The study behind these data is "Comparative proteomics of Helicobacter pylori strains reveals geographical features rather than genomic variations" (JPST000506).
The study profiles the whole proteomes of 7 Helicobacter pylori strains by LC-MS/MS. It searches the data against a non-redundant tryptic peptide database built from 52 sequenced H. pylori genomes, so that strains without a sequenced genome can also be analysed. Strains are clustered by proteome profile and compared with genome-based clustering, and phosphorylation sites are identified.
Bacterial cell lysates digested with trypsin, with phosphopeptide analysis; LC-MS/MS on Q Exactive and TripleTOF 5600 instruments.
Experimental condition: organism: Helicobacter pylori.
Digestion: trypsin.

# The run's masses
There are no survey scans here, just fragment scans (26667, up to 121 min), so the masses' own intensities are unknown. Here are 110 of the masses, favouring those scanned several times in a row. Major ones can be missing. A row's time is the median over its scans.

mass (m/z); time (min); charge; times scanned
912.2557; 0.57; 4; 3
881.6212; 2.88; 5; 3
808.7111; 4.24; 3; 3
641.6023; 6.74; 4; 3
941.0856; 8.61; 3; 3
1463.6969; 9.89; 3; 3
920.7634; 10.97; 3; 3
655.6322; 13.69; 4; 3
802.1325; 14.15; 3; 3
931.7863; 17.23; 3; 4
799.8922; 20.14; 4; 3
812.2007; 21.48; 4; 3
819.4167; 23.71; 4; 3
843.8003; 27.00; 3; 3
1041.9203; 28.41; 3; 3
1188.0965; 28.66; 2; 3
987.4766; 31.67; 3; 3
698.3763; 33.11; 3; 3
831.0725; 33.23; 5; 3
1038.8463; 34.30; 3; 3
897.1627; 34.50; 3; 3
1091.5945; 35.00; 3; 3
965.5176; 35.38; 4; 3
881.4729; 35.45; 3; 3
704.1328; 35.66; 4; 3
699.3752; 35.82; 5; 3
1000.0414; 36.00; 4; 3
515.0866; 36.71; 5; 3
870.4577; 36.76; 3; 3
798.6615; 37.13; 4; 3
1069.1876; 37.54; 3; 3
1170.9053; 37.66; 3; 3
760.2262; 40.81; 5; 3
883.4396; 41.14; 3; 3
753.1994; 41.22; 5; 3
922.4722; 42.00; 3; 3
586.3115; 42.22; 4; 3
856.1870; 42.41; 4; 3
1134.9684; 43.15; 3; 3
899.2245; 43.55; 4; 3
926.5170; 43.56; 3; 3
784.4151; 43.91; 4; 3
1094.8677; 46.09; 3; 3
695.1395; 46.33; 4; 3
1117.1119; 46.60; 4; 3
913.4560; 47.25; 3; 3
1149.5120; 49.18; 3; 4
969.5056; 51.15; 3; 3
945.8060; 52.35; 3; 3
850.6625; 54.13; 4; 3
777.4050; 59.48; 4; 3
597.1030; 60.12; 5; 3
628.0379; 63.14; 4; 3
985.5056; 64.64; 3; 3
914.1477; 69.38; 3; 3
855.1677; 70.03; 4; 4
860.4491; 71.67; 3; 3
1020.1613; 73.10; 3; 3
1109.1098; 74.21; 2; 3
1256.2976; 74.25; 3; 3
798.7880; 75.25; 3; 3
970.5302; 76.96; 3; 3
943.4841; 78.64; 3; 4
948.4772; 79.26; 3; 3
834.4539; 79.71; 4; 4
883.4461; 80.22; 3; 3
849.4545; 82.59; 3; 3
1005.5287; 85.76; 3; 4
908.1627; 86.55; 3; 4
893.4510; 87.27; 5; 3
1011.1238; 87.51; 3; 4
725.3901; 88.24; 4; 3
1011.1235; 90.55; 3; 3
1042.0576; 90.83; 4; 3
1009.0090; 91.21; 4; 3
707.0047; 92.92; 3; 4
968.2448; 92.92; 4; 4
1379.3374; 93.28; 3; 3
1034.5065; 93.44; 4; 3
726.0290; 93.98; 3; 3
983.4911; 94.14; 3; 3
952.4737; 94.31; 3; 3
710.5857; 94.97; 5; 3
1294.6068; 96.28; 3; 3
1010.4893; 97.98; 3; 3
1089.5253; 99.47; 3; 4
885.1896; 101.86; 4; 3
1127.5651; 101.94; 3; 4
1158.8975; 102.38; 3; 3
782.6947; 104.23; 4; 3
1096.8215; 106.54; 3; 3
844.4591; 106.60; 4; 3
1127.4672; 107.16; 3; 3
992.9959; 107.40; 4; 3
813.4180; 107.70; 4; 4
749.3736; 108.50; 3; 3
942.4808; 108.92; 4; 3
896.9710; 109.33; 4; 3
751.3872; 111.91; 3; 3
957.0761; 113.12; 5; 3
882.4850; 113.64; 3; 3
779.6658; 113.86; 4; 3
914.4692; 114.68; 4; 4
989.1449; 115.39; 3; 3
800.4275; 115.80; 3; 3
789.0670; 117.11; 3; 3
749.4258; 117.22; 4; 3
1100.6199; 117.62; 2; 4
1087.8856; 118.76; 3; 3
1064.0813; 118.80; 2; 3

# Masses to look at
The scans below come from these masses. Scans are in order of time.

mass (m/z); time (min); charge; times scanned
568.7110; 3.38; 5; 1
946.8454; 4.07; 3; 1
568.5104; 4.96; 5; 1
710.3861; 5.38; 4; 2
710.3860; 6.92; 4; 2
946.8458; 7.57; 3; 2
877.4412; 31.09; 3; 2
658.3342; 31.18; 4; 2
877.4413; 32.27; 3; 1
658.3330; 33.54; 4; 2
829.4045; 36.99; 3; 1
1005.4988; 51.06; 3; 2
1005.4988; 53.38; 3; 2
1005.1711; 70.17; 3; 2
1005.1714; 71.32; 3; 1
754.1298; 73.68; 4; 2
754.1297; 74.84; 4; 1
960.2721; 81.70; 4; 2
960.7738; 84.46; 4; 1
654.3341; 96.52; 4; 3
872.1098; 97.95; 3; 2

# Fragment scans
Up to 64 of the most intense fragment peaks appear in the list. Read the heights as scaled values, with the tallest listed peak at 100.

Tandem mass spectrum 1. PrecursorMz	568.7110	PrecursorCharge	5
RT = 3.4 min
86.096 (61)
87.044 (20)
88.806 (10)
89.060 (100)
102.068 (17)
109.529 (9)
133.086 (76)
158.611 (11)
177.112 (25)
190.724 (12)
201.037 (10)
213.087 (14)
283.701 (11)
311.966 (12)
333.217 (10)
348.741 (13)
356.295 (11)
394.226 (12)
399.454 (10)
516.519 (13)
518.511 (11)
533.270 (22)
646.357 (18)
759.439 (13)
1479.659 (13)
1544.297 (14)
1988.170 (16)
Annotation: 533.270 -> b4+; 646.357 -> b5+; 759.439 -> b6+; 86.096 -> imm. L/I
Candidate peptides:
1) [iTRAQ4plex]-SSVDILVPDLPESVADATVATWHK[iTRAQ4plex] isolated at M+1 (prob. 60%)
2) something unlisted (prob. 40%)

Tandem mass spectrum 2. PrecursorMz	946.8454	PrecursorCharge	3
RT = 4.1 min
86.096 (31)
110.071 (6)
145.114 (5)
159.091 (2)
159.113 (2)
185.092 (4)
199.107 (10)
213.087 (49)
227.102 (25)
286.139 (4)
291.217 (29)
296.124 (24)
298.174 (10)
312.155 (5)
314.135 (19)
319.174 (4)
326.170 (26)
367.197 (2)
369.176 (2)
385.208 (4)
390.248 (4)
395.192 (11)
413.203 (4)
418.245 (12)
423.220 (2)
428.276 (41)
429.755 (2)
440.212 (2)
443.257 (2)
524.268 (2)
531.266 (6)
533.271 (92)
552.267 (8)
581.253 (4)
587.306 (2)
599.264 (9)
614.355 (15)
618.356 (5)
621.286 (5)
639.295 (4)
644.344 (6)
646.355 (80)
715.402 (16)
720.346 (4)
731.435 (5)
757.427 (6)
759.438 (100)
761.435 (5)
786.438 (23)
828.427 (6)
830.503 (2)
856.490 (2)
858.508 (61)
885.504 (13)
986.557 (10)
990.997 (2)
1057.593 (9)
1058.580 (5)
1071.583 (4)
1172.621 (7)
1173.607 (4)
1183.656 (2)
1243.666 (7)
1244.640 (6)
Annotation: 291.217 -> y1+; 428.276 -> y2+; 614.355 -> y3+; 715.402 -> y4+; 786.438 -> y5+; 885.504 -> y6+; 443.257 -> y6++; 986.557 -> y7+; 1057.593 -> y8+; 1172.621 -> y9+; 1243.666 -> y10+; 828.427 -> y14++; 319.174 -> b2+; 418.245 -> b3+; 533.271 -> b4+; 646.355 -> b5+; 759.438 -> b6+; 858.508 -> b7+; 385.208 -> y5-NH3++; 390.248 -> a3+; 618.356 -> a5+; 185.092 -> int(PD-CO); 199.107 -> int(PE-CO); 213.087 -> int(PD); 227.102 -> int(PE); 286.139 -> int(VAD); 296.124 -> int(PES-H2O); 312.155 -> int(VPD); 314.135 -> int(PES); 326.170 -> int(PDL); 413.203 -> int(PESV); 552.267 -> int(PDLPE); 599.264 -> int(PESVAD); 86.096 -> imm. L/I; 110.071 -> imm. H; 159.091 -> imm. W
Candidate peptides:
1) [iTRAQ4plex]-SSVDILVPDLPESVADATVATWHK[iTRAQ4plex] (prob. 99%)

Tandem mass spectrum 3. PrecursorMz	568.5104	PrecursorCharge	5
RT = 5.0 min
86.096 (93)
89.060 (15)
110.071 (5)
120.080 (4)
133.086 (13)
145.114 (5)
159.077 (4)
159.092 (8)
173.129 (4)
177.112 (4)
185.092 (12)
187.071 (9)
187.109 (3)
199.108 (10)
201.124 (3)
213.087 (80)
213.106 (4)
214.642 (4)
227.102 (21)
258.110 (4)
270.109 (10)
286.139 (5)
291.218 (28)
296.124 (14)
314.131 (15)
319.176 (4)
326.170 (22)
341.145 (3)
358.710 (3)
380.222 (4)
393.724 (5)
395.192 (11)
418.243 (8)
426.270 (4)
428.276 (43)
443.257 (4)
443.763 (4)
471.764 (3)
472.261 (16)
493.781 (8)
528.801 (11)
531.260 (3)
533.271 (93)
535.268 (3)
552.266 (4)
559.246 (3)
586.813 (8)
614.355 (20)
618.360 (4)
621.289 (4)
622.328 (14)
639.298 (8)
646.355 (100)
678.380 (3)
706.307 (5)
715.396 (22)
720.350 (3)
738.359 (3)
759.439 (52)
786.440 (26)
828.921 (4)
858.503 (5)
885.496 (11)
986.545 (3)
The same neutral mass as scan 2, in a different charge state. Recurring here: scan 2's y1+, y2+, y3+, y4+, y5+, y6+, y6++ and y7+.
Annotation: 291.218 -> y1+; 428.276 -> y2+; 214.642 -> y2++; 614.355 -> y3+; 715.396 -> y4+; 786.440 -> y5+; 393.724 -> y5++; 885.496 -> y6+; 443.257 -> y6++; 986.545 -> y7+; 493.781 -> y7++; 586.813 -> y9++; 622.328 -> y10++; 319.176 -> b2+; 418.243 -> b3+; 533.271 -> b4+; 646.355 -> b5+; 759.439 -> b6+; 858.503 -> b7+; 618.360 -> a5+; 159.077 -> int(AD-CO); 173.129 -> int(TV-CO); 185.092 -> int(PD-CO); 187.071 -> int(AD); 187.109 -> int(SV); 199.108 -> int(PE-CO); 201.124 -> int(TV); 213.087 -> int(PD); 227.102 -> int(PE); 258.110 -> int(ADA); 286.139 -> int(VAD); 326.170 -> int(PDL); 552.266 -> int(PDLPE); 639.298 -> int(PDLPES); 86.096 -> imm. L/I; 110.071 -> imm. H; 159.092 -> imm. W; 443.763 -> y6++ iso1
Candidate peptides:
1) [iTRAQ4plex]-SSVDILVPDLPESVADATVATWHK[iTRAQ4plex] (prob. 99%)

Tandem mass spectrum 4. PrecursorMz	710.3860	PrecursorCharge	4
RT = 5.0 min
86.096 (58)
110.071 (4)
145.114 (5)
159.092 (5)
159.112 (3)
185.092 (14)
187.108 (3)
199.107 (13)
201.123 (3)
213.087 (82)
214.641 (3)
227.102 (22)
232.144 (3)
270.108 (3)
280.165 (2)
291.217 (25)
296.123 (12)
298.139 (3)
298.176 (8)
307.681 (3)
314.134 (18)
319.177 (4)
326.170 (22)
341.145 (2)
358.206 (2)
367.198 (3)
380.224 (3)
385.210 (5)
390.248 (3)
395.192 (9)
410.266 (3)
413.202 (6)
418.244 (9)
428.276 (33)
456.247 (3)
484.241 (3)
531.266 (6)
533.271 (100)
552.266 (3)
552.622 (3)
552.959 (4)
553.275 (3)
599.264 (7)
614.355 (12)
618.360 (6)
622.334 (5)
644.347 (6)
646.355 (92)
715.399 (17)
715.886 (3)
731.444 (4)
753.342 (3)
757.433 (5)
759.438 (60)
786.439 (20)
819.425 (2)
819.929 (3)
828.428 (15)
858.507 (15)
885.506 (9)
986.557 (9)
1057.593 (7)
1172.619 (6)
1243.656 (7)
The same neutral mass as scan 2, at another charge. Recurring here: scan 2's y4+, y5+, y6+, y7+, y8+, y9+, y10+ and y14++.
Annotation: 291.217 -> y1+; 428.276 -> y2+; 214.641 -> y2++; 614.355 -> y3+; 307.681 -> y3++; 715.399 -> y4+; 358.206 -> y4++; 786.439 -> y5+; 885.506 -> y6+; 986.557 -> y7+; 1057.593 -> y8+; 1172.619 -> y9+; 1243.656 -> y10+; 622.334 -> y10++; 828.428 -> y14++; 552.622 -> y14+++; 232.144 -> b1+; 319.177 -> b2+; 418.244 -> b3+; 533.271 -> b4+; 646.355 -> b5+; 759.438 -> b6+; 858.507 -> b7+; 410.266 -> y2-H2O+; 385.210 -> y5-NH3++; 819.425 -> y14-H2O++; 819.929 -> y14-NH3++; 390.248 -> a3+; 618.360 -> a5+; 731.444 -> a6+; 159.112 -> int(SV-CO); 185.092 -> int(PD-CO); 187.108 -> int(SV); 199.107 -> int(PE-CO); 201.123 -> int(TV); 213.087 -> int(PD); 227.102 -> int(PE); 296.123 -> int(PES-H2O); 314.134 -> int(PES); 326.170 -> int(PDL); 413.202 -> int(PESV); 484.241 -> int(PESVA); 552.266 -> int(PDLPE); 86.096 -> imm. L/I; 110.071 -> imm. H; 159.092 -> imm. W; 552.959 -> y14+++ iso1
Candidate peptides:
1) [iTRAQ4plex]-SSVDILVPDLPESVADATVATWHK[iTRAQ4plex] (prob. 99%)

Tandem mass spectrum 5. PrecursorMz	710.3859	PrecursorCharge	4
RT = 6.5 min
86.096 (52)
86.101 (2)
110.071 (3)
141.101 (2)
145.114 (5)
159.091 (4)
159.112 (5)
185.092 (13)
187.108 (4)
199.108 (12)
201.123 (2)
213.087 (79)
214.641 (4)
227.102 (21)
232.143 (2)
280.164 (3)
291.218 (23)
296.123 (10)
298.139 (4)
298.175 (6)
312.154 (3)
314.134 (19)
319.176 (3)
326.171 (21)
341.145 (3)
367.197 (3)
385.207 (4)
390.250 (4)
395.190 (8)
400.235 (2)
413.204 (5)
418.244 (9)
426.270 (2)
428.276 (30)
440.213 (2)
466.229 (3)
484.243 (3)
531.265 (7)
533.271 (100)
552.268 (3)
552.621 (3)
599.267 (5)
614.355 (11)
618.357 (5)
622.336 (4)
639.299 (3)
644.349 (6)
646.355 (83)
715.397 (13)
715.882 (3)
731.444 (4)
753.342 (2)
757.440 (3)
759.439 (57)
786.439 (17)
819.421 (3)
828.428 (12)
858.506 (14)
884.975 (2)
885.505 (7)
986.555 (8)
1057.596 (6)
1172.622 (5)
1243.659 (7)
Same neutral mass as scan 2, in a different charge state, but 2 min later. Recurring here: scan 2's y4+, y5+, y6+, y7+, y8+, y9+, y10+ and y14++.
Annotation: 291.218 -> y1+; 428.276 -> y2+; 214.641 -> y2++; 614.355 -> y3+; 715.397 -> y4+; 786.439 -> y5+; 885.505 -> y6+; 986.555 -> y7+; 1057.596 -> y8+; 1172.622 -> y9+; 1243.659 -> y10+; 622.336 -> y10++; 828.428 -> y14++; 552.621 -> y14+++; 884.975 -> y15++; 232.143 -> b1+; 319.176 -> b2+; 418.244 -> b3+; 533.271 -> b4+; 646.355 -> b5+; 759.439 -> b6+; 858.506 -> b7+; 385.207 -> y5-NH3++; 819.421 -> y14-H2O++; 400.235 -> b3-H2O+; 390.250 -> a3+; 618.357 -> a5+; 731.444 -> a6+; 159.112 -> int(SV-CO); 185.092 -> int(PD-CO); 187.108 -> int(SV); 199.108 -> int(PE-CO); 201.123 -> int(TV); 213.087 -> int(PD); 227.102 -> int(PE); 296.123 -> int(PES-H2O); 312.154 -> int(VPD); 314.134 -> int(PES); 326.171 -> int(PDL); 413.204 -> int(PESV); 484.243 -> int(PESVA); 552.268 -> int(PDLPE); 599.267 -> int(PESVAD); 639.299 -> int(PDLPES); 86.096 -> imm. L/I; 110.071 -> imm. H; 159.091 -> imm. W
Candidate peptides:
1) [iTRAQ4plex]-SSVDILVPDLPESVADATVATWHK[iTRAQ4plex] (prob. 99%)

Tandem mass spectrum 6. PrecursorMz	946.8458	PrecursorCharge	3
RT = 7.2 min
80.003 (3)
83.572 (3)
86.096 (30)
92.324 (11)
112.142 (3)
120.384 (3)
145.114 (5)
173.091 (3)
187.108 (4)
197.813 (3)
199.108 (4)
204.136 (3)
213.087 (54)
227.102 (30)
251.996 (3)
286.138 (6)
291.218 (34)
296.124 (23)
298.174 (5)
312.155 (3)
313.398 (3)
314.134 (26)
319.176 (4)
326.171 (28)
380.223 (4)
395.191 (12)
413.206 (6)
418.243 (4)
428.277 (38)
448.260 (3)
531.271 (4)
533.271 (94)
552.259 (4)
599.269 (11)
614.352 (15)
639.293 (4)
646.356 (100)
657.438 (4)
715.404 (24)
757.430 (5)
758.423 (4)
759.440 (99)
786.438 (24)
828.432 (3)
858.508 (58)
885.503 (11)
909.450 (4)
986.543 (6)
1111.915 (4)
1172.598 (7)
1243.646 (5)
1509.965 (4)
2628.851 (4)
The same neutral mass as scan 3, at another charge, but 2 min later. The peaks in common include that scan's b7+, y1+, y2+, y3+, y4+, y5+, y6+ and y7+.
Annotation: 291.218 -> y1+; 428.277 -> y2+; 614.352 -> y3+; 715.404 -> y4+; 786.438 -> y5+; 885.503 -> y6+; 986.543 -> y7+; 1172.598 -> y9+; 1243.646 -> y10+; 828.432 -> y14++; 319.176 -> b2+; 418.243 -> b3+; 533.271 -> b4+; 646.356 -> b5+; 759.440 -> b6+; 858.508 -> b7+; 173.091 -> int(AT); 187.108 -> int(SV); 199.108 -> int(PE-CO); 213.087 -> int(PD); 227.102 -> int(PE); 286.138 -> int(VAD); 296.124 -> int(PES-H2O); 312.155 -> int(VPD); 314.134 -> int(PES); 326.171 -> int(PDL); 413.206 -> int(PESV); 599.269 -> int(PESVAD); 86.096 -> imm. L/I
Candidate peptides:
1) [iTRAQ4plex]-SSVDILVPDLPESVADATVATWHK[iTRAQ4plex] (prob. 99%)

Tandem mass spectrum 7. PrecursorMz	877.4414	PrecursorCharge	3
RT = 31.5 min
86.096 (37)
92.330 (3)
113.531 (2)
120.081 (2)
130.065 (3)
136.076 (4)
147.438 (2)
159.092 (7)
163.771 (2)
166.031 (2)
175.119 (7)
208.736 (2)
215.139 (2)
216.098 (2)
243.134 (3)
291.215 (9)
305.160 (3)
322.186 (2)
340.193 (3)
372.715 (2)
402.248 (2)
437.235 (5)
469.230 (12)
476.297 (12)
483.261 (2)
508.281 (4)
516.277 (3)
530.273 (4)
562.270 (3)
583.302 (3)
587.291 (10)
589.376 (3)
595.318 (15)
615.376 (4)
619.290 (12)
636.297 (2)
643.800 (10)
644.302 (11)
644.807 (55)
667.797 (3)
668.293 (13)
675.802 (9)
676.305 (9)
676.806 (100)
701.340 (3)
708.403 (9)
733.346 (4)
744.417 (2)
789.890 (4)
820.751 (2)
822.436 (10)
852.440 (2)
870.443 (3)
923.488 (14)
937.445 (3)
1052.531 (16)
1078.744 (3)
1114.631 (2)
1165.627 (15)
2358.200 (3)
Annotation: 175.119 -> y1+; 322.186 -> y2+; 508.281 -> y4+; 595.318 -> y5+; 708.403 -> y6+; 822.436 -> y7+; 923.488 -> y8+; 1052.531 -> y9+; 1165.627 -> y10+; 340.193 -> b3++; 937.445 -> b5+; 469.230 -> b5++; 562.270 -> b6++; 619.290 -> b7++; 676.806 -> b8++; 733.346 -> b9++; 789.890 -> b10++; 305.160 -> y2-NH3+; 667.797 -> b8-H2O++; 668.293 -> b8-NH3++; 215.139 -> int(IE-CO); 216.098 -> int(TN); 243.134 -> int(IE); 86.096 -> imm. L/I; 120.081 -> imm. F; 159.092 -> imm. W
Candidate peptides:
1) [iTRAQ4plex]-M[Oxidation]K[iTRAQ4plex]DEEWNDIIETNLSSVFR (prob. 99%)

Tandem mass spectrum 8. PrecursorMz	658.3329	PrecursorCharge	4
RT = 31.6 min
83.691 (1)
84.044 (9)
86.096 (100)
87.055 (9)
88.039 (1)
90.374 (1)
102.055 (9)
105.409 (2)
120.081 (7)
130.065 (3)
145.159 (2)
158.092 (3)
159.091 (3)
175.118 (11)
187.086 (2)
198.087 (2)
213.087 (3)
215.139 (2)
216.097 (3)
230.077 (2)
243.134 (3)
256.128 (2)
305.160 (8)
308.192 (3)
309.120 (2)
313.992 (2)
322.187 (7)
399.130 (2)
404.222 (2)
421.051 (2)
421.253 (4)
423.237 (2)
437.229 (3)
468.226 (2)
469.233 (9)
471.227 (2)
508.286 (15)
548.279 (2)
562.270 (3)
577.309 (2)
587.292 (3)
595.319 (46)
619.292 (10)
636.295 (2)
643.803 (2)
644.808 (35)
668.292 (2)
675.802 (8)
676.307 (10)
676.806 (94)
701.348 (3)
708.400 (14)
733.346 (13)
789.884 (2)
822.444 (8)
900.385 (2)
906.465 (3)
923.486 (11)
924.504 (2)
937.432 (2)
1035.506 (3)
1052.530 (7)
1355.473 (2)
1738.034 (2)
Same neutral mass as scan 7, at another charge and at about the same time. Shared peaks include scan 7's y1+, y2+, y4+, y5+, y6+, y7+, y8+ and y9+.
Annotation: 175.118 -> y1+; 322.187 -> y2+; 421.253 -> y3+; 508.286 -> y4+; 595.319 -> y5+; 708.400 -> y6+; 822.444 -> y7+; 923.486 -> y8+; 1052.530 -> y9+; 469.233 -> b5++; 562.270 -> b6++; 619.292 -> b7++; 676.806 -> b8++; 733.346 -> b9++; 789.884 -> b10++; 158.092 -> y1-NH3+; 305.160 -> y2-NH3+; 404.222 -> y3-NH3+; 577.309 -> y5-H2O+; 906.465 -> y8-NH3+; 1035.506 -> y9-NH3+; 668.292 -> b8-NH3++; 198.087 -> int(TN-H2O); 215.139 -> int(IE-CO); 216.097 -> int(TN); 230.077 -> int(ND); 243.134 -> int(IE); 84.044 -> imm. E-H2O; 86.096 -> imm. L/I; 87.055 -> imm. N; 88.039 -> imm. D; 102.055 -> imm. E; 120.081 -> imm. F; 159.091 -> imm. W
Candidate peptides:
1) [iTRAQ4plex]-M[Oxidation]K[iTRAQ4plex]DEEWNDIIETNLSSVFR (prob. 98%)

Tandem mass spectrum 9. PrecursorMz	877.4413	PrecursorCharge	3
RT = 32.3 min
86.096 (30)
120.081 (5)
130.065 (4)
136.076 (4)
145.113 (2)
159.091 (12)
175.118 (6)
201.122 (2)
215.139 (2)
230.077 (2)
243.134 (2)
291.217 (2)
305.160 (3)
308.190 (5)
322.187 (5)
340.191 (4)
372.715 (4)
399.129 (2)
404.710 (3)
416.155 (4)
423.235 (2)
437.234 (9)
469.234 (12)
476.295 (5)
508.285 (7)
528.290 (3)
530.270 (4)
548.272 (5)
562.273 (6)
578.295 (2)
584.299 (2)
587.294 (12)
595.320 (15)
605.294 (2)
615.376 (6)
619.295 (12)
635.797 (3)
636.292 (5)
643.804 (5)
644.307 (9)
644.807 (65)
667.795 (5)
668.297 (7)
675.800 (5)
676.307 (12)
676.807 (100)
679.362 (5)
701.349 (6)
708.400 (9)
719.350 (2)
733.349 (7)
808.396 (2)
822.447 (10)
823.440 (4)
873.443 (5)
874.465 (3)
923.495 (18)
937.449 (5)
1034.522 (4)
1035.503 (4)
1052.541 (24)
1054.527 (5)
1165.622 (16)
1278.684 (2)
The same precursor as scan 7. Shared peaks include that scan's y2+, y4+, y5+, y6+, y7+, y8+, y9+ and y10+.
Annotation: 175.118 -> y1+; 322.187 -> y2+; 508.285 -> y4+; 595.320 -> y5+; 708.400 -> y6+; 822.447 -> y7+; 923.495 -> y8+; 1052.541 -> y9+; 1165.622 -> y10+; 1278.684 -> y11+; 679.362 -> b3+; 340.191 -> b3++; 808.396 -> b4+; 404.710 -> b4++; 937.449 -> b5+; 469.234 -> b5++; 562.273 -> b6++; 619.295 -> b7++; 676.807 -> b8++; 733.349 -> b9++; 305.160 -> y2-NH3+; 578.295 -> y5-NH3+; 1034.522 -> y9-H2O+; 1035.503 -> y9-NH3+; 667.795 -> b8-H2O++; 668.297 -> b8-NH3++; 201.122 -> int(LS); 215.139 -> int(IE-CO); 230.077 -> int(ND); 243.134 -> int(IE); 416.155 -> int(WND); 86.096 -> imm. L/I; 120.081 -> imm. F; 159.091 -> imm. W
Candidate peptides:
1) [iTRAQ4plex]-M[Oxidation]K[iTRAQ4plex]DEEWNDIIETNLSSVFR (prob. 99%)

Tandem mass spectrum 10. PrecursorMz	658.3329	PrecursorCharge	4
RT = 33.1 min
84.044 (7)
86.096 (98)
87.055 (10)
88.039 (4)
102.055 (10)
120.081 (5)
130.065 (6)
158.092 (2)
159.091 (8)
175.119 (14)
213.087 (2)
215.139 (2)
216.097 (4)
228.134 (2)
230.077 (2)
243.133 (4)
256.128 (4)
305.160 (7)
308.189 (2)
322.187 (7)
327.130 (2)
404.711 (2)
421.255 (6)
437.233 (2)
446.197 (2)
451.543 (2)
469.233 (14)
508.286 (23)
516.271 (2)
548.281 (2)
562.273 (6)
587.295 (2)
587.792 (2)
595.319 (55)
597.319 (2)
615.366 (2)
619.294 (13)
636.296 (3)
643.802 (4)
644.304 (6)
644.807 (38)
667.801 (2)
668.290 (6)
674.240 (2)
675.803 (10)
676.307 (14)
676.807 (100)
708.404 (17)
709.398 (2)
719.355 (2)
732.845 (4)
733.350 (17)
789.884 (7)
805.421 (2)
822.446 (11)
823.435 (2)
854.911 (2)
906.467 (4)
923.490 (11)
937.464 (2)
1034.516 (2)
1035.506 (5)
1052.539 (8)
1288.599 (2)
The same precursor as scan 8, but 2 min later. Recurring here: scan 8's y2+, y3+, y4+, y5+, y6+, y7+, y8+ and y9+.
Annotation: 175.119 -> y1+; 322.187 -> y2+; 421.255 -> y3+; 508.286 -> y4+; 595.319 -> y5+; 708.404 -> y6+; 822.446 -> y7+; 923.490 -> y8+; 1052.539 -> y9+; 404.711 -> b4++; 937.464 -> b5+; 469.233 -> b5++; 562.273 -> b6++; 619.294 -> b7++; 676.807 -> b8++; 733.350 -> b9++; 789.884 -> b10++; 158.092 -> y1-NH3+; 305.160 -> y2-NH3+; 805.421 -> y7-NH3+; 906.467 -> y8-NH3+; 1034.516 -> y9-H2O+; 1035.506 -> y9-NH3+; 615.366 -> b3-CH4SO+; 1288.599 -> b8-CH4SO+; 667.801 -> b8-H2O++; 668.290 -> b8-NH3++; 215.139 -> int(IE-CO); 216.097 -> int(TN); 228.134 -> int(NL); 230.077 -> int(ND); 243.133 -> int(IE); 84.044 -> imm. E-H2O; 86.096 -> imm. L/I; 87.055 -> imm. N; 88.039 -> imm. D; 102.055 -> imm. E; 120.081 -> imm. F; 159.091 -> imm. W
Candidate peptides:
1) [iTRAQ4plex]-M[Oxidation]K[iTRAQ4plex]DEEWNDIIETNLSSVFR (prob. 99%)

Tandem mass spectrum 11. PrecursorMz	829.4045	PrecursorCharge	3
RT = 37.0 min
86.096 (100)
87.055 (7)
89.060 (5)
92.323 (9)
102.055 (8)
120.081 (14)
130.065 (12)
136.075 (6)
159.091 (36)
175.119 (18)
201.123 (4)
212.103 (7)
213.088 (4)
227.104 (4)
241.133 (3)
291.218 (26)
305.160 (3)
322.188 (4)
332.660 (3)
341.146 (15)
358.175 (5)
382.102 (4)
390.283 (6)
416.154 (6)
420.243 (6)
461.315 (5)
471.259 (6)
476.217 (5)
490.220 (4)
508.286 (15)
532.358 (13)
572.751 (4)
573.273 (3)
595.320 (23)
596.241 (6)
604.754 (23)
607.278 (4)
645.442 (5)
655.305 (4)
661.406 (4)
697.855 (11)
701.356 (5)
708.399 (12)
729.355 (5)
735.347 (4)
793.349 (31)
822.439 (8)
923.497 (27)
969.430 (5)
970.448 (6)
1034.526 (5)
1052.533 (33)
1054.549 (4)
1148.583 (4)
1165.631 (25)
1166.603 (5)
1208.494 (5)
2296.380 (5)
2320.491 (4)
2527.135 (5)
Compared with scan 9, the neutral mass is about 144.11 Da lighter. Shared peaks include scan 9's y2+, y4+, y5+, y6+, y7+, y8+, y9+ and y10+. Shifted by that mass, divided by the ion's charge: that scan's b4++ to 332.660, b5+ to 793.349, b6++ to 490.220, b8++ to 604.754.
Annotation: 175.119 -> y1+; 322.188 -> y2+; 508.286 -> y4+; 595.320 -> y5+; 708.399 -> y6+; 822.439 -> y7+; 923.497 -> y8+; 1052.533 -> y9+; 1165.631 -> y10+; 420.243 -> b2+; 332.660 -> b4++; 793.349 -> b5+; 490.220 -> b6++; 1208.494 -> b8+; 604.754 -> b8++; 305.160 -> y2-NH3+; 1034.526 -> y9-H2O+; 1148.583 -> y10-NH3+; 729.355 -> b5-CH4SO+; 596.241 -> b8-NH3++; 201.123 -> int(LS); 416.154 -> int(WND); 86.096 -> imm. L/I; 87.055 -> imm. N; 102.055 -> imm. E; 120.081 -> imm. F; 159.091 -> imm. W
Candidate peptides:
1) M[Oxidation]K[iTRAQ4plex]DEEWNDIIETNLSSVFR (prob. 99%)

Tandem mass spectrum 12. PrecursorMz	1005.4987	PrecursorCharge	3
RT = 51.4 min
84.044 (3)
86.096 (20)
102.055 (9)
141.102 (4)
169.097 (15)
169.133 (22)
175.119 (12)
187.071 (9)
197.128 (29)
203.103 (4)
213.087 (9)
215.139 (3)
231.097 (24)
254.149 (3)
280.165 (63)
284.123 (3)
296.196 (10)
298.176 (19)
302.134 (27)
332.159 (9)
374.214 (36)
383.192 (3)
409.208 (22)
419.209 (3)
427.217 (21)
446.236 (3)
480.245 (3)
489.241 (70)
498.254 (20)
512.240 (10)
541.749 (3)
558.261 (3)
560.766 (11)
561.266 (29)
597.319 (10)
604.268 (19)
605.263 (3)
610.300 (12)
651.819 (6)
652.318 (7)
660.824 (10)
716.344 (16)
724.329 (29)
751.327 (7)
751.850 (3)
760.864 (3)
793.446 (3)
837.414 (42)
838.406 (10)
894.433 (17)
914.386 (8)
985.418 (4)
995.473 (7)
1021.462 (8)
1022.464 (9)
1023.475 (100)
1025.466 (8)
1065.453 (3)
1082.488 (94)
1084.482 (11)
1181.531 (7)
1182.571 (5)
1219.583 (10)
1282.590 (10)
Annotation: 175.119 -> y1+; 374.214 -> y3+; 489.241 -> y4+; 604.268 -> y5+; 751.327 -> y6+; 914.386 -> y7+; 1082.488 -> y9+; 541.749 -> y9++; 1282.590 -> y11+; 446.236 -> b3+; 561.266 -> b4+; 724.329 -> b5+; 837.414 -> b6+; 894.433 -> b7+; 1023.475 -> b8+; 1219.583 -> b10+; 1065.453 -> y9-NH3+; 995.473 -> a8+; 141.102 -> int(PA-CO); 169.097 -> int(PA); 169.133 -> int(PV-CO); 187.071 -> int(GE); 197.128 -> int(PV); 203.103 -> int(TE-CO); 213.087 -> int(TE-H2O); 215.139 -> int(IT); 231.097 -> int(TE); 280.165 -> int(PVT-H2O); 284.123 -> int(GEP); 298.176 -> int(PVT); 302.134 -> int(TEA); 332.159 -> int(PAY); 383.192 -> int(GEPV); 427.217 -> int(EPVT); 498.254 -> int(PVTEA); 84.044 -> imm. E-H2O; 86.096 -> imm. L/I; 102.055 -> imm. E
Candidate peptides:
1) [iTRAQ4plex]-TAEDYLGEPVTEAVITVPAYFN[Deamidated]DAQR (prob. 99%)

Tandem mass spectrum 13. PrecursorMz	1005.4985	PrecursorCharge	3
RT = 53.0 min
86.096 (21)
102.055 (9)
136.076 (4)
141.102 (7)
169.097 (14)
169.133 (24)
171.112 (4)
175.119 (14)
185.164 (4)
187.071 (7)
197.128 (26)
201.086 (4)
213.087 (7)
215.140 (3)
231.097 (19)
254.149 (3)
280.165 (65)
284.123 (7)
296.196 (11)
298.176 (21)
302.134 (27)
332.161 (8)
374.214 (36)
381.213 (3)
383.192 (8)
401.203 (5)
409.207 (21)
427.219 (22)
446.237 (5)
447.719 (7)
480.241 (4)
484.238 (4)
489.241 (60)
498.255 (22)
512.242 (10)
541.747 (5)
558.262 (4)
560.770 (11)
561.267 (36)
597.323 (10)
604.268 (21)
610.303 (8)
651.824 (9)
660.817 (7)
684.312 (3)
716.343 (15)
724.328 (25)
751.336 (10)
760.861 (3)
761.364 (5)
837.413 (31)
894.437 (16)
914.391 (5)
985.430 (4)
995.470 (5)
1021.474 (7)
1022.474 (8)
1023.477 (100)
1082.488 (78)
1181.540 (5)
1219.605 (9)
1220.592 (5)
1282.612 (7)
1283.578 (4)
The same precursor as scan 12, but 2 min later. The peaks in common include scan 12's y3+, y4+, y5+, y6+, y7+, y9+, y9++ and y11+.
Annotation: 175.119 -> y1+; 374.214 -> y3+; 489.241 -> y4+; 604.268 -> y5+; 751.336 -> y6+; 914.391 -> y7+; 985.430 -> y8+; 1082.488 -> y9+; 541.747 -> y9++; 1181.540 -> y10+; 1282.612 -> y11+; 446.237 -> b3+; 561.267 -> b4+; 724.328 -> b5+; 837.413 -> b6+; 894.437 -> b7+; 1023.477 -> b8+; 1219.605 -> b10+; 141.102 -> int(PA-CO); 169.097 -> int(PA); 169.133 -> int(PV-CO); 171.112 -> int(LG); 187.071 -> int(GE); 197.128 -> int(PV); 201.086 -> int(AE); 213.087 -> int(TE-H2O); 215.140 -> int(IT); 231.097 -> int(TE); 280.165 -> int(PVT-H2O); 284.123 -> int(GEP); 298.176 -> int(PVT); 302.134 -> int(TEA); 332.161 -> int(PAY); 383.192 -> int(GEPV); 401.203 -> int(VTEA); 427.219 -> int(EPVT); 498.255 -> int(PVTEA); 597.323 -> int(PVTEAV); 86.096 -> imm. L/I; 102.055 -> imm. E; 136.076 -> imm. Y
Candidate peptides:
1) [iTRAQ4plex]-TAEDYLGEPVTEAVITVPAYFN[Deamidated]DAQR (prob. 99%)

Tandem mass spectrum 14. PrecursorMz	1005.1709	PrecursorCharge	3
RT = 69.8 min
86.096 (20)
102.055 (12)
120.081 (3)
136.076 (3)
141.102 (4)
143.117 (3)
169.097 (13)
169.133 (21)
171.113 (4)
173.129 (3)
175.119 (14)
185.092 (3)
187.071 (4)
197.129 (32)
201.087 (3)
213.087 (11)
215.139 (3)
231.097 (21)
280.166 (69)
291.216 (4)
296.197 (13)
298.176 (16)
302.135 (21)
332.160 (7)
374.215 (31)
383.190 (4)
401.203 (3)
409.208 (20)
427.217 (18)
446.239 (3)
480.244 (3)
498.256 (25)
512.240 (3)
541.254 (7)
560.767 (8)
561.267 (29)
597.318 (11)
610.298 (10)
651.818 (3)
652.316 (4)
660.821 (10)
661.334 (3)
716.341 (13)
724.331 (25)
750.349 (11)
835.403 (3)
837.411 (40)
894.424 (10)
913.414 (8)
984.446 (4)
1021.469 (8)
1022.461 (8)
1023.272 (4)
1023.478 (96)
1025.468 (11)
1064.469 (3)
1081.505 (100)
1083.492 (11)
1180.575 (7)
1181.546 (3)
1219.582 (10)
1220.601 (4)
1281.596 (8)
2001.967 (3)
Against scan 13, the neutral mass is about 0.98 Da lighter. The peaks in common include that scan's b4+, b5+, b6+, b7+, b8+, b10+, y1+ and y3+. Shifted by that mass, divided by the ion's charge: that scan's y6+ to 750.349, y7+ to 913.414, y8+ to 984.446, y9+ to 1081.505, y9++ to 541.254.
Annotation: 175.119 -> y1+; 374.215 -> y3+; 750.349 -> y6+; 913.414 -> y7+; 984.446 -> y8+; 1081.505 -> y9+; 541.254 -> y9++; 1180.575 -> y10+; 446.239 -> b3+; 561.267 -> b4+; 724.331 -> b5+; 837.411 -> b6+; 894.424 -> b7+; 1023.478 -> b8+; 1219.582 -> b10+; 1064.469 -> y9-NH3+; 141.102 -> int(PA-CO); 143.117 -> int(LG-CO); 169.097 -> int(PA); 169.133 -> int(PV-CO); 171.113 -> int(LG); 187.071 -> int(GE); 197.129 -> int(PV); 201.087 -> int(AE); 213.087 -> int(TE-H2O); 215.139 -> int(IT); 231.097 -> int(TE); 280.166 -> int(PVT-H2O); 298.176 -> int(PVT); 302.135 -> int(TEA); 332.160 -> int(PAY); 383.190 -> int(GEPV); 401.203 -> int(VTEA); 427.217 -> int(EPVT); 498.256 -> int(PVTEA); 86.096 -> imm. L/I; 102.055 -> imm. E; 120.081 -> imm. F; 136.076 -> imm. Y
Candidate peptides:
1) [iTRAQ4plex]-TAEDYLGEPVTEAVITVPAYFNDAQR (prob. 99%)

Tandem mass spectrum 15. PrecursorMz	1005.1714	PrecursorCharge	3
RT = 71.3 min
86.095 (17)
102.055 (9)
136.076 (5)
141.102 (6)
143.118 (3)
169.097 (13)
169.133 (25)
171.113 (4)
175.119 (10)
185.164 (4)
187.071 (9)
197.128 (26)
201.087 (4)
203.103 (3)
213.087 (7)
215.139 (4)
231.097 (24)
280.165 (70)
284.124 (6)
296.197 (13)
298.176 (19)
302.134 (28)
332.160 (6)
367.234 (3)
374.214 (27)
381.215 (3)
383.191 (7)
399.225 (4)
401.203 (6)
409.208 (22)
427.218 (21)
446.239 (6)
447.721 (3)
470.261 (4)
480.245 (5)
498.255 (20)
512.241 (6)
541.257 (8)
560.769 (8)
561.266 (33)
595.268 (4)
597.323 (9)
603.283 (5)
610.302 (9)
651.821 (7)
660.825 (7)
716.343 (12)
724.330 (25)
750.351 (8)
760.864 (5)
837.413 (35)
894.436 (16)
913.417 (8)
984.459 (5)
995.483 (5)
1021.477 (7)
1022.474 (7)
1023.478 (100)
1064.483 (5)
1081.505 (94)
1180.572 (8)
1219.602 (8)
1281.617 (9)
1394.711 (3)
Same precursor as scan 14, but 2 min later. Recurring here: that scan's y1+, y3+, y6+, y7+, y8+, y9+, y9++ and y10+.
Annotation: 175.119 -> y1+; 374.214 -> y3+; 603.283 -> y5+; 750.351 -> y6+; 913.417 -> y7+; 984.459 -> y8+; 1081.505 -> y9+; 541.257 -> y9++; 1180.572 -> y10+; 1281.617 -> y11+; 1394.711 -> y12+; 446.239 -> b3+; 561.266 -> b4+; 724.330 -> b5+; 837.413 -> b6+; 894.436 -> b7+; 1023.478 -> b8+; 1219.602 -> b10+; 1064.483 -> y9-NH3+; 995.483 -> a8+; 141.102 -> int(PA-CO); 143.118 -> int(LG-CO); 169.097 -> int(PA); 169.133 -> int(PV-CO); 171.113 -> int(LG); 187.071 -> int(GE); 197.128 -> int(PV); 201.087 -> int(AE); 203.103 -> int(TE-CO); 213.087 -> int(TE-H2O); 215.139 -> int(IT); 231.097 -> int(TE); 280.165 -> int(PVT-H2O); 284.124 -> int(GEP); 298.176 -> int(PVT); 302.134 -> int(TEA); 332.160 -> int(PAY); 383.191 -> int(GEPV); 401.203 -> int(VTEA); 427.218 -> int(EPVT); 498.255 -> int(PVTEA); 597.323 -> int(PVTEAV); 86.095 -> imm. L/I; 102.055 -> imm. E; 136.076 -> imm. Y
Candidate peptides:
1) [iTRAQ4plex]-TAEDYLGEPVTEAVITVPAYFNDAQR (prob. 99%)

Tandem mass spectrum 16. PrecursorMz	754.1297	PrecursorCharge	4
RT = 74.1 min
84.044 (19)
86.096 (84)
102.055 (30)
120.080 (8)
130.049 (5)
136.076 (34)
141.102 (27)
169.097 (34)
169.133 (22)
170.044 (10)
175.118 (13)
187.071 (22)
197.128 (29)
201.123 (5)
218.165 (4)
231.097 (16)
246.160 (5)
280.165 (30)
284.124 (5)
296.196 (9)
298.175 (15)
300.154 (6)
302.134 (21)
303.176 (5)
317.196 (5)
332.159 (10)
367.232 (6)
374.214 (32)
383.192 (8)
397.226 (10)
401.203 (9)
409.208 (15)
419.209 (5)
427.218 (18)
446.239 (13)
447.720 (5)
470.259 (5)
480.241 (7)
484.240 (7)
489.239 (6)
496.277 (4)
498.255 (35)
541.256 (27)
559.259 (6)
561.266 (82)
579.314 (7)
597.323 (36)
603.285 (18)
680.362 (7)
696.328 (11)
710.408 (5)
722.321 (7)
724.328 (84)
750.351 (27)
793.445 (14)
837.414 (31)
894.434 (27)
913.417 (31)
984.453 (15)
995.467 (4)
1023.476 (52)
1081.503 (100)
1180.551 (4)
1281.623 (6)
Same neutral mass as scan 14, at another charge, but 4 min later. Recurring here: that scan's b8+, y1+, y3+, y6+, y7+, y8+, y9+ and y9++.
Annotation: 175.118 -> y1+; 303.176 -> y2+; 374.214 -> y3+; 489.239 -> y4+; 603.285 -> y5+; 750.351 -> y6+; 913.417 -> y7+; 984.453 -> y8+; 1081.503 -> y9+; 541.256 -> y9++; 1281.623 -> y11+; 246.160 -> b1+; 317.196 -> b2+; 446.239 -> b3+; 561.266 -> b4+; 724.328 -> b5+; 837.414 -> b6+; 894.434 -> b7+; 1023.476 -> b8+; 218.165 -> a1+; 696.328 -> a5+; 141.102 -> int(PA-CO); 169.097 -> int(PA); 169.133 -> int(PV-CO); 187.071 -> int(GE); 197.128 -> int(PV); 201.123 -> int(VT); 231.097 -> int(TE); 280.165 -> int(PVT-H2O); 284.124 -> int(GEP); 298.175 -> int(PVT); 300.154 -> int(LGE); 302.134 -> int(TEA); 332.159 -> int(PAY); 383.192 -> int(GEPV); 401.203 -> int(VTEA); 427.218 -> int(EPVT); 498.255 -> int(PVTEA); 597.323 -> int(PVTEAV); 84.044 -> imm. E-H2O; 86.096 -> imm. L/I; 102.055 -> imm. E; 120.080 -> imm. F; 136.076 -> imm. Y
Candidate peptides:
1) [iTRAQ4plex]-TAEDYLGEPVTEAVITVPAYFNDAQR (prob. 99%)

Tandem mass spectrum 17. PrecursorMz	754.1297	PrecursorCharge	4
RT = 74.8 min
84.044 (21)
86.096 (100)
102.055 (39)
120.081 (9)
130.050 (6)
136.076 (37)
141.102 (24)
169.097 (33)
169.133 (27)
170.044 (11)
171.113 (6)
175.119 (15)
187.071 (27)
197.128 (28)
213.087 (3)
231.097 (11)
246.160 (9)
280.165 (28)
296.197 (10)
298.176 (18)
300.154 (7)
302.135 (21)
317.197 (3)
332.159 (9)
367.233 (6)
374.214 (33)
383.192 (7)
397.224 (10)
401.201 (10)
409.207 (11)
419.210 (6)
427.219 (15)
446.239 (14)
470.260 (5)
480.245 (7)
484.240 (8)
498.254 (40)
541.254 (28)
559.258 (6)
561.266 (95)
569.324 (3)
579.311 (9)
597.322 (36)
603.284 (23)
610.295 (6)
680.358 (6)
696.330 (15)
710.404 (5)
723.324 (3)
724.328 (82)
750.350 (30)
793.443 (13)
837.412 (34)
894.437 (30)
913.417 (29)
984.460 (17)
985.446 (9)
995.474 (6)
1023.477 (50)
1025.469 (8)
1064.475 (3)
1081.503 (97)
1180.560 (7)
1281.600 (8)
Same precursor as scan 16. The peaks in common include that scan's y3+, y5+, y6+, y7+, y8+, y9+, y9++ and y11+.
Annotation: 175.119 -> y1+; 374.214 -> y3+; 603.284 -> y5+; 750.350 -> y6+; 913.417 -> y7+; 984.460 -> y8+; 1081.503 -> y9+; 541.254 -> y9++; 1180.560 -> y10+; 1281.600 -> y11+; 246.160 -> b1+; 317.197 -> b2+; 446.239 -> b3+; 561.266 -> b4+; 724.328 -> b5+; 837.412 -> b6+; 894.437 -> b7+; 1023.477 -> b8+; 1064.475 -> y9-NH3+; 696.330 -> a5+; 995.474 -> a8+; 141.102 -> int(PA-CO); 169.097 -> int(PA); 169.133 -> int(PV-CO); 171.113 -> int(LG); 187.071 -> int(GE); 197.128 -> int(PV); 213.087 -> int(TE-H2O); 231.097 -> int(TE); 280.165 -> int(PVT-H2O); 298.176 -> int(PVT); 300.154 -> int(LGE); 302.135 -> int(TEA); 332.159 -> int(PAY); 383.192 -> int(GEPV); 401.201 -> int(VTEA); 427.219 -> int(EPVT); 498.254 -> int(PVTEA); 597.322 -> int(PVTEAV); 84.044 -> imm. E-H2O; 86.096 -> imm. L/I; 102.055 -> imm. E; 120.081 -> imm. F; 136.076 -> imm. Y
Candidate peptides:
1) [iTRAQ4plex]-TAEDYLGEPVTEAVITVPAYFNDAQR (prob. 99%)

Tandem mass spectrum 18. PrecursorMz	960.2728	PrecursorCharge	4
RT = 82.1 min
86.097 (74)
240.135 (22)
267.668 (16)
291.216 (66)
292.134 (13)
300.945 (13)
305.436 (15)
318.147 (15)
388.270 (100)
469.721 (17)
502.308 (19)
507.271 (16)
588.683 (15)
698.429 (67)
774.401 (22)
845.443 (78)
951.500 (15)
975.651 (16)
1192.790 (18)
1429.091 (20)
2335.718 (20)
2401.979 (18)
Annotation: 291.216 -> y1+; 388.270 -> y2+; 502.308 -> y3+; 698.429 -> y5+; 774.401 -> b6+; 845.443 -> b7+; 240.135 -> int(APA); 86.097 -> imm. L/I
Candidate peptides:
1) [iTRAQ4plex]-TIATENAPAAIGPYVQGVDLGNMIITSGQIPVNPK[iTRAQ4plex] (prob. 60%)
2) something unlisted (prob. 40%)

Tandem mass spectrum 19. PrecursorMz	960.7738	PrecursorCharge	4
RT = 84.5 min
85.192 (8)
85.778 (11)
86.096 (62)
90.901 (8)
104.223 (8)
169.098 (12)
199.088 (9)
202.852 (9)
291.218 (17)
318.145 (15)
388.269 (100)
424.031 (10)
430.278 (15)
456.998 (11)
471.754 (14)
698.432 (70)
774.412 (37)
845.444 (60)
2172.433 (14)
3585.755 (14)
Annotation: 291.218 -> y1+; 388.269 -> y2+; 698.432 -> y5+; 430.278 -> b3+; 774.412 -> b6+; 845.444 -> b7+; 169.098 -> int(AP); 318.145 -> int(GPY); 86.096 -> imm. L/I
Candidate peptides:
1) [iTRAQ4plex]-TIATENAPAAIGPYVQGVDLGNMIITSGQIPVNPK[iTRAQ4plex] isolated at M+2 (prob. 45%)
2) [iTRAQ4plex]-TIATENAPAAIGPYVQGVDLGN[Deamidated]MIITSGQIPVNPK[iTRAQ4plex] isolated at M+1 (prob. 10%)
3) something unlisted (prob. 45%)
The 1 Da shift has two readings: isotope or deamidation.

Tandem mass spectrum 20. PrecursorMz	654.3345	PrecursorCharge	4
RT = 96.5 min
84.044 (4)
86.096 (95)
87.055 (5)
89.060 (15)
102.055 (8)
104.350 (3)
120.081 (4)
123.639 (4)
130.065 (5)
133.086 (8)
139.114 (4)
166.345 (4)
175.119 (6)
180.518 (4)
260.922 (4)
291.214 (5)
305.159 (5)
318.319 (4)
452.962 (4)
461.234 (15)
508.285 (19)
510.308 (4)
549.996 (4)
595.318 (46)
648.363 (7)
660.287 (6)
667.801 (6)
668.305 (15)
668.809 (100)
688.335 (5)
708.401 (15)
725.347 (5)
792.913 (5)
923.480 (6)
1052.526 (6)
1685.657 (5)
Against scan 9, this peptide measures about 15.99 Da lighter. The peaks in common include scan 9's y1+, y4+, y5+, y6+, y8+ and y9+. Moved by the same mass, divided by the ion's charge: that scan's b5++ to 461.234, b8++ to 668.809, b9++ to 725.347.
Annotation: 175.119 -> y1+; 508.285 -> y4+; 595.318 -> y5+; 708.401 -> y6+; 923.480 -> y8+; 1052.526 -> y9+; 461.234 -> b5++; 668.809 -> b8++; 725.347 -> b9++; 305.159 -> y2-NH3+; 660.287 -> b8-NH3++; 84.044 -> imm. E-H2O; 86.096 -> imm. L/I; 87.055 -> imm. N; 102.055 -> imm. E; 120.081 -> imm. F
Candidate peptides:
1) [iTRAQ4plex]-MK[iTRAQ4plex]DEEWNDIIETNLSSVFR (prob. 99%)

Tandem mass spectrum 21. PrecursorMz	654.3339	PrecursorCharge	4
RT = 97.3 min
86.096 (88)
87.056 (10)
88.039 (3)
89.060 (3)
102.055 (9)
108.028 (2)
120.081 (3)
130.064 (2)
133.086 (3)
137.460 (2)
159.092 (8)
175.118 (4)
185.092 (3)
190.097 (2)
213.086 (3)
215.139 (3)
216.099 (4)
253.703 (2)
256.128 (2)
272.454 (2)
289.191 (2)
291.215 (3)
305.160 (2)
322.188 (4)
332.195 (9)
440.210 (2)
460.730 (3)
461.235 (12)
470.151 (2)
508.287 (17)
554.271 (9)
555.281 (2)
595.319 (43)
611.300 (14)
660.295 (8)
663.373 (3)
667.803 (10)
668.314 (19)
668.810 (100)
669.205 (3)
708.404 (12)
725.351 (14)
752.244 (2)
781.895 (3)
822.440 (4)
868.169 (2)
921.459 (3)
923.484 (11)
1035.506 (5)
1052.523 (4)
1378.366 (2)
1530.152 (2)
The same precursor as scan 20. The peaks in common include that scan's b8++, b9++, y1+, y4+, y5+, y6+, y8+ and y9+.
Annotation: 175.118 -> y1+; 322.188 -> y2+; 508.287 -> y4+; 595.319 -> y5+; 708.404 -> y6+; 822.440 -> y7+; 923.484 -> y8+; 1052.523 -> y9+; 663.373 -> b3+; 332.195 -> b3++; 921.459 -> b5+; 461.235 -> b5++; 554.271 -> b6++; 611.300 -> b7++; 668.810 -> b8++; 725.351 -> b9++; 781.895 -> b10++; 305.160 -> y2-NH3+; 1035.506 -> y9-NH3+; 660.295 -> b8-NH3++; 216.099 -> int(TN); 86.096 -> imm. L/I; 87.056 -> imm. N; 88.039 -> imm. D; 102.055 -> imm. E; 120.081 -> imm. F; 159.092 -> imm. W
Candidate peptides:
1) [iTRAQ4plex]-MK[iTRAQ4plex]DEEWNDIIETNLSSVFR (prob. 99%)

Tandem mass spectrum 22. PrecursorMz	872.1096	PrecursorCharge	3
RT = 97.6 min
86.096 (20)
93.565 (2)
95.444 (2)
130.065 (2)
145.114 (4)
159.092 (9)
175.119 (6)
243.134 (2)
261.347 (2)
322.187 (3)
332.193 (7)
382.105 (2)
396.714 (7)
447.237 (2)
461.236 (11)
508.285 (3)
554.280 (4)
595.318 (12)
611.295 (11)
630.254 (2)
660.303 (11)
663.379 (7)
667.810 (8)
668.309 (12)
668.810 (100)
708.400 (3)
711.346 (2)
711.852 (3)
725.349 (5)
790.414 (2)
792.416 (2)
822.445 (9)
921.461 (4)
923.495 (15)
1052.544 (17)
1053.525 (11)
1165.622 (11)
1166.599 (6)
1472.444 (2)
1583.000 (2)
Same neutral mass as scan 21, at another charge and at about the same time. Recurring here: that scan's y1+, y2+, y4+, y5+, y6+, y7+, y8+ and y9+.
Annotation: 175.119 -> y1+; 322.187 -> y2+; 508.285 -> y4+; 595.318 -> y5+; 708.400 -> y6+; 822.445 -> y7+; 923.495 -> y8+; 1052.544 -> y9+; 1165.622 -> y10+; 663.379 -> b3+; 332.193 -> b3++; 792.416 -> b4+; 396.714 -> b4++; 921.461 -> b5+; 461.236 -> b5++; 554.280 -> b6++; 611.295 -> b7++; 668.810 -> b8++; 725.349 -> b9++; 660.303 -> b8-NH3++; 243.134 -> int(IE); 86.096 -> imm. L/I; 159.092 -> imm. W
Candidate peptides:
1) [iTRAQ4plex]-MK[iTRAQ4plex]DEEWNDIIETNLSSVFR (prob. 99%)

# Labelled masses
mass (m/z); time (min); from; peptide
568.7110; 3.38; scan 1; [iTRAQ4plex]-SSVDILVPDLPESVADATVATWHK[iTRAQ4plex] isolated at M+1 (uncertain)
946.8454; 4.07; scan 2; [iTRAQ4plex]-SSVDILVPDLPESVADATVATWHK[iTRAQ4plex]
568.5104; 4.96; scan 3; [iTRAQ4plex]-SSVDILVPDLPESVADATVATWHK[iTRAQ4plex]
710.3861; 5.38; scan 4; [iTRAQ4plex]-SSVDILVPDLPESVADATVATWHK[iTRAQ4plex]
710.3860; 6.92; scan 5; [iTRAQ4plex]-SSVDILVPDLPESVADATVATWHK[iTRAQ4plex]
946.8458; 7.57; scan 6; [iTRAQ4plex]-SSVDILVPDLPESVADATVATWHK[iTRAQ4plex]
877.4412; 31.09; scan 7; [iTRAQ4plex]-M[Oxidation]K[iTRAQ4plex]DEEWNDIIETNLSSVFR
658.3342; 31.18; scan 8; [iTRAQ4plex]-M[Oxidation]K[iTRAQ4plex]DEEWNDIIETNLSSVFR
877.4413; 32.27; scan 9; [iTRAQ4plex]-M[Oxidation]K[iTRAQ4plex]DEEWNDIIETNLSSVFR
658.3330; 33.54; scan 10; [iTRAQ4plex]-M[Oxidation]K[iTRAQ4plex]DEEWNDIIETNLSSVFR
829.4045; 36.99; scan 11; M[Oxidation]K[iTRAQ4plex]DEEWNDIIETNLSSVFR
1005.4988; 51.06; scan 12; [iTRAQ4plex]-TAEDYLGEPVTEAVITVPAYFN[Deamidated]DAQR
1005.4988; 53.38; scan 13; [iTRAQ4plex]-TAEDYLGEPVTEAVITVPAYFN[Deamidated]DAQR
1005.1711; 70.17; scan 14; [iTRAQ4plex]-TAEDYLGEPVTEAVITVPAYFNDAQR
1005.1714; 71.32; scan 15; [iTRAQ4plex]-TAEDYLGEPVTEAVITVPAYFNDAQR
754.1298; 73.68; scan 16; [iTRAQ4plex]-TAEDYLGEPVTEAVITVPAYFNDAQR
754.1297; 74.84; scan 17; [iTRAQ4plex]-TAEDYLGEPVTEAVITVPAYFNDAQR
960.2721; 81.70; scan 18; [iTRAQ4plex]-TIATENAPAAIGPYVQGVDLGNMIITSGQIPVNPK[iTRAQ4plex] (uncertain)
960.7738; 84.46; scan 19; [iTRAQ4plex]-TIATENAPAAIGPYVQGVDLGNMIITSGQIPVNPK[iTRAQ4plex] isolated at M+2 (only a guess)
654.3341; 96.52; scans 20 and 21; [iTRAQ4plex]-MK[iTRAQ4plex]DEEWNDIIETNLSSVFR
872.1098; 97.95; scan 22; [iTRAQ4plex]-MK[iTRAQ4plex]DEEWNDIIETNLSSVFR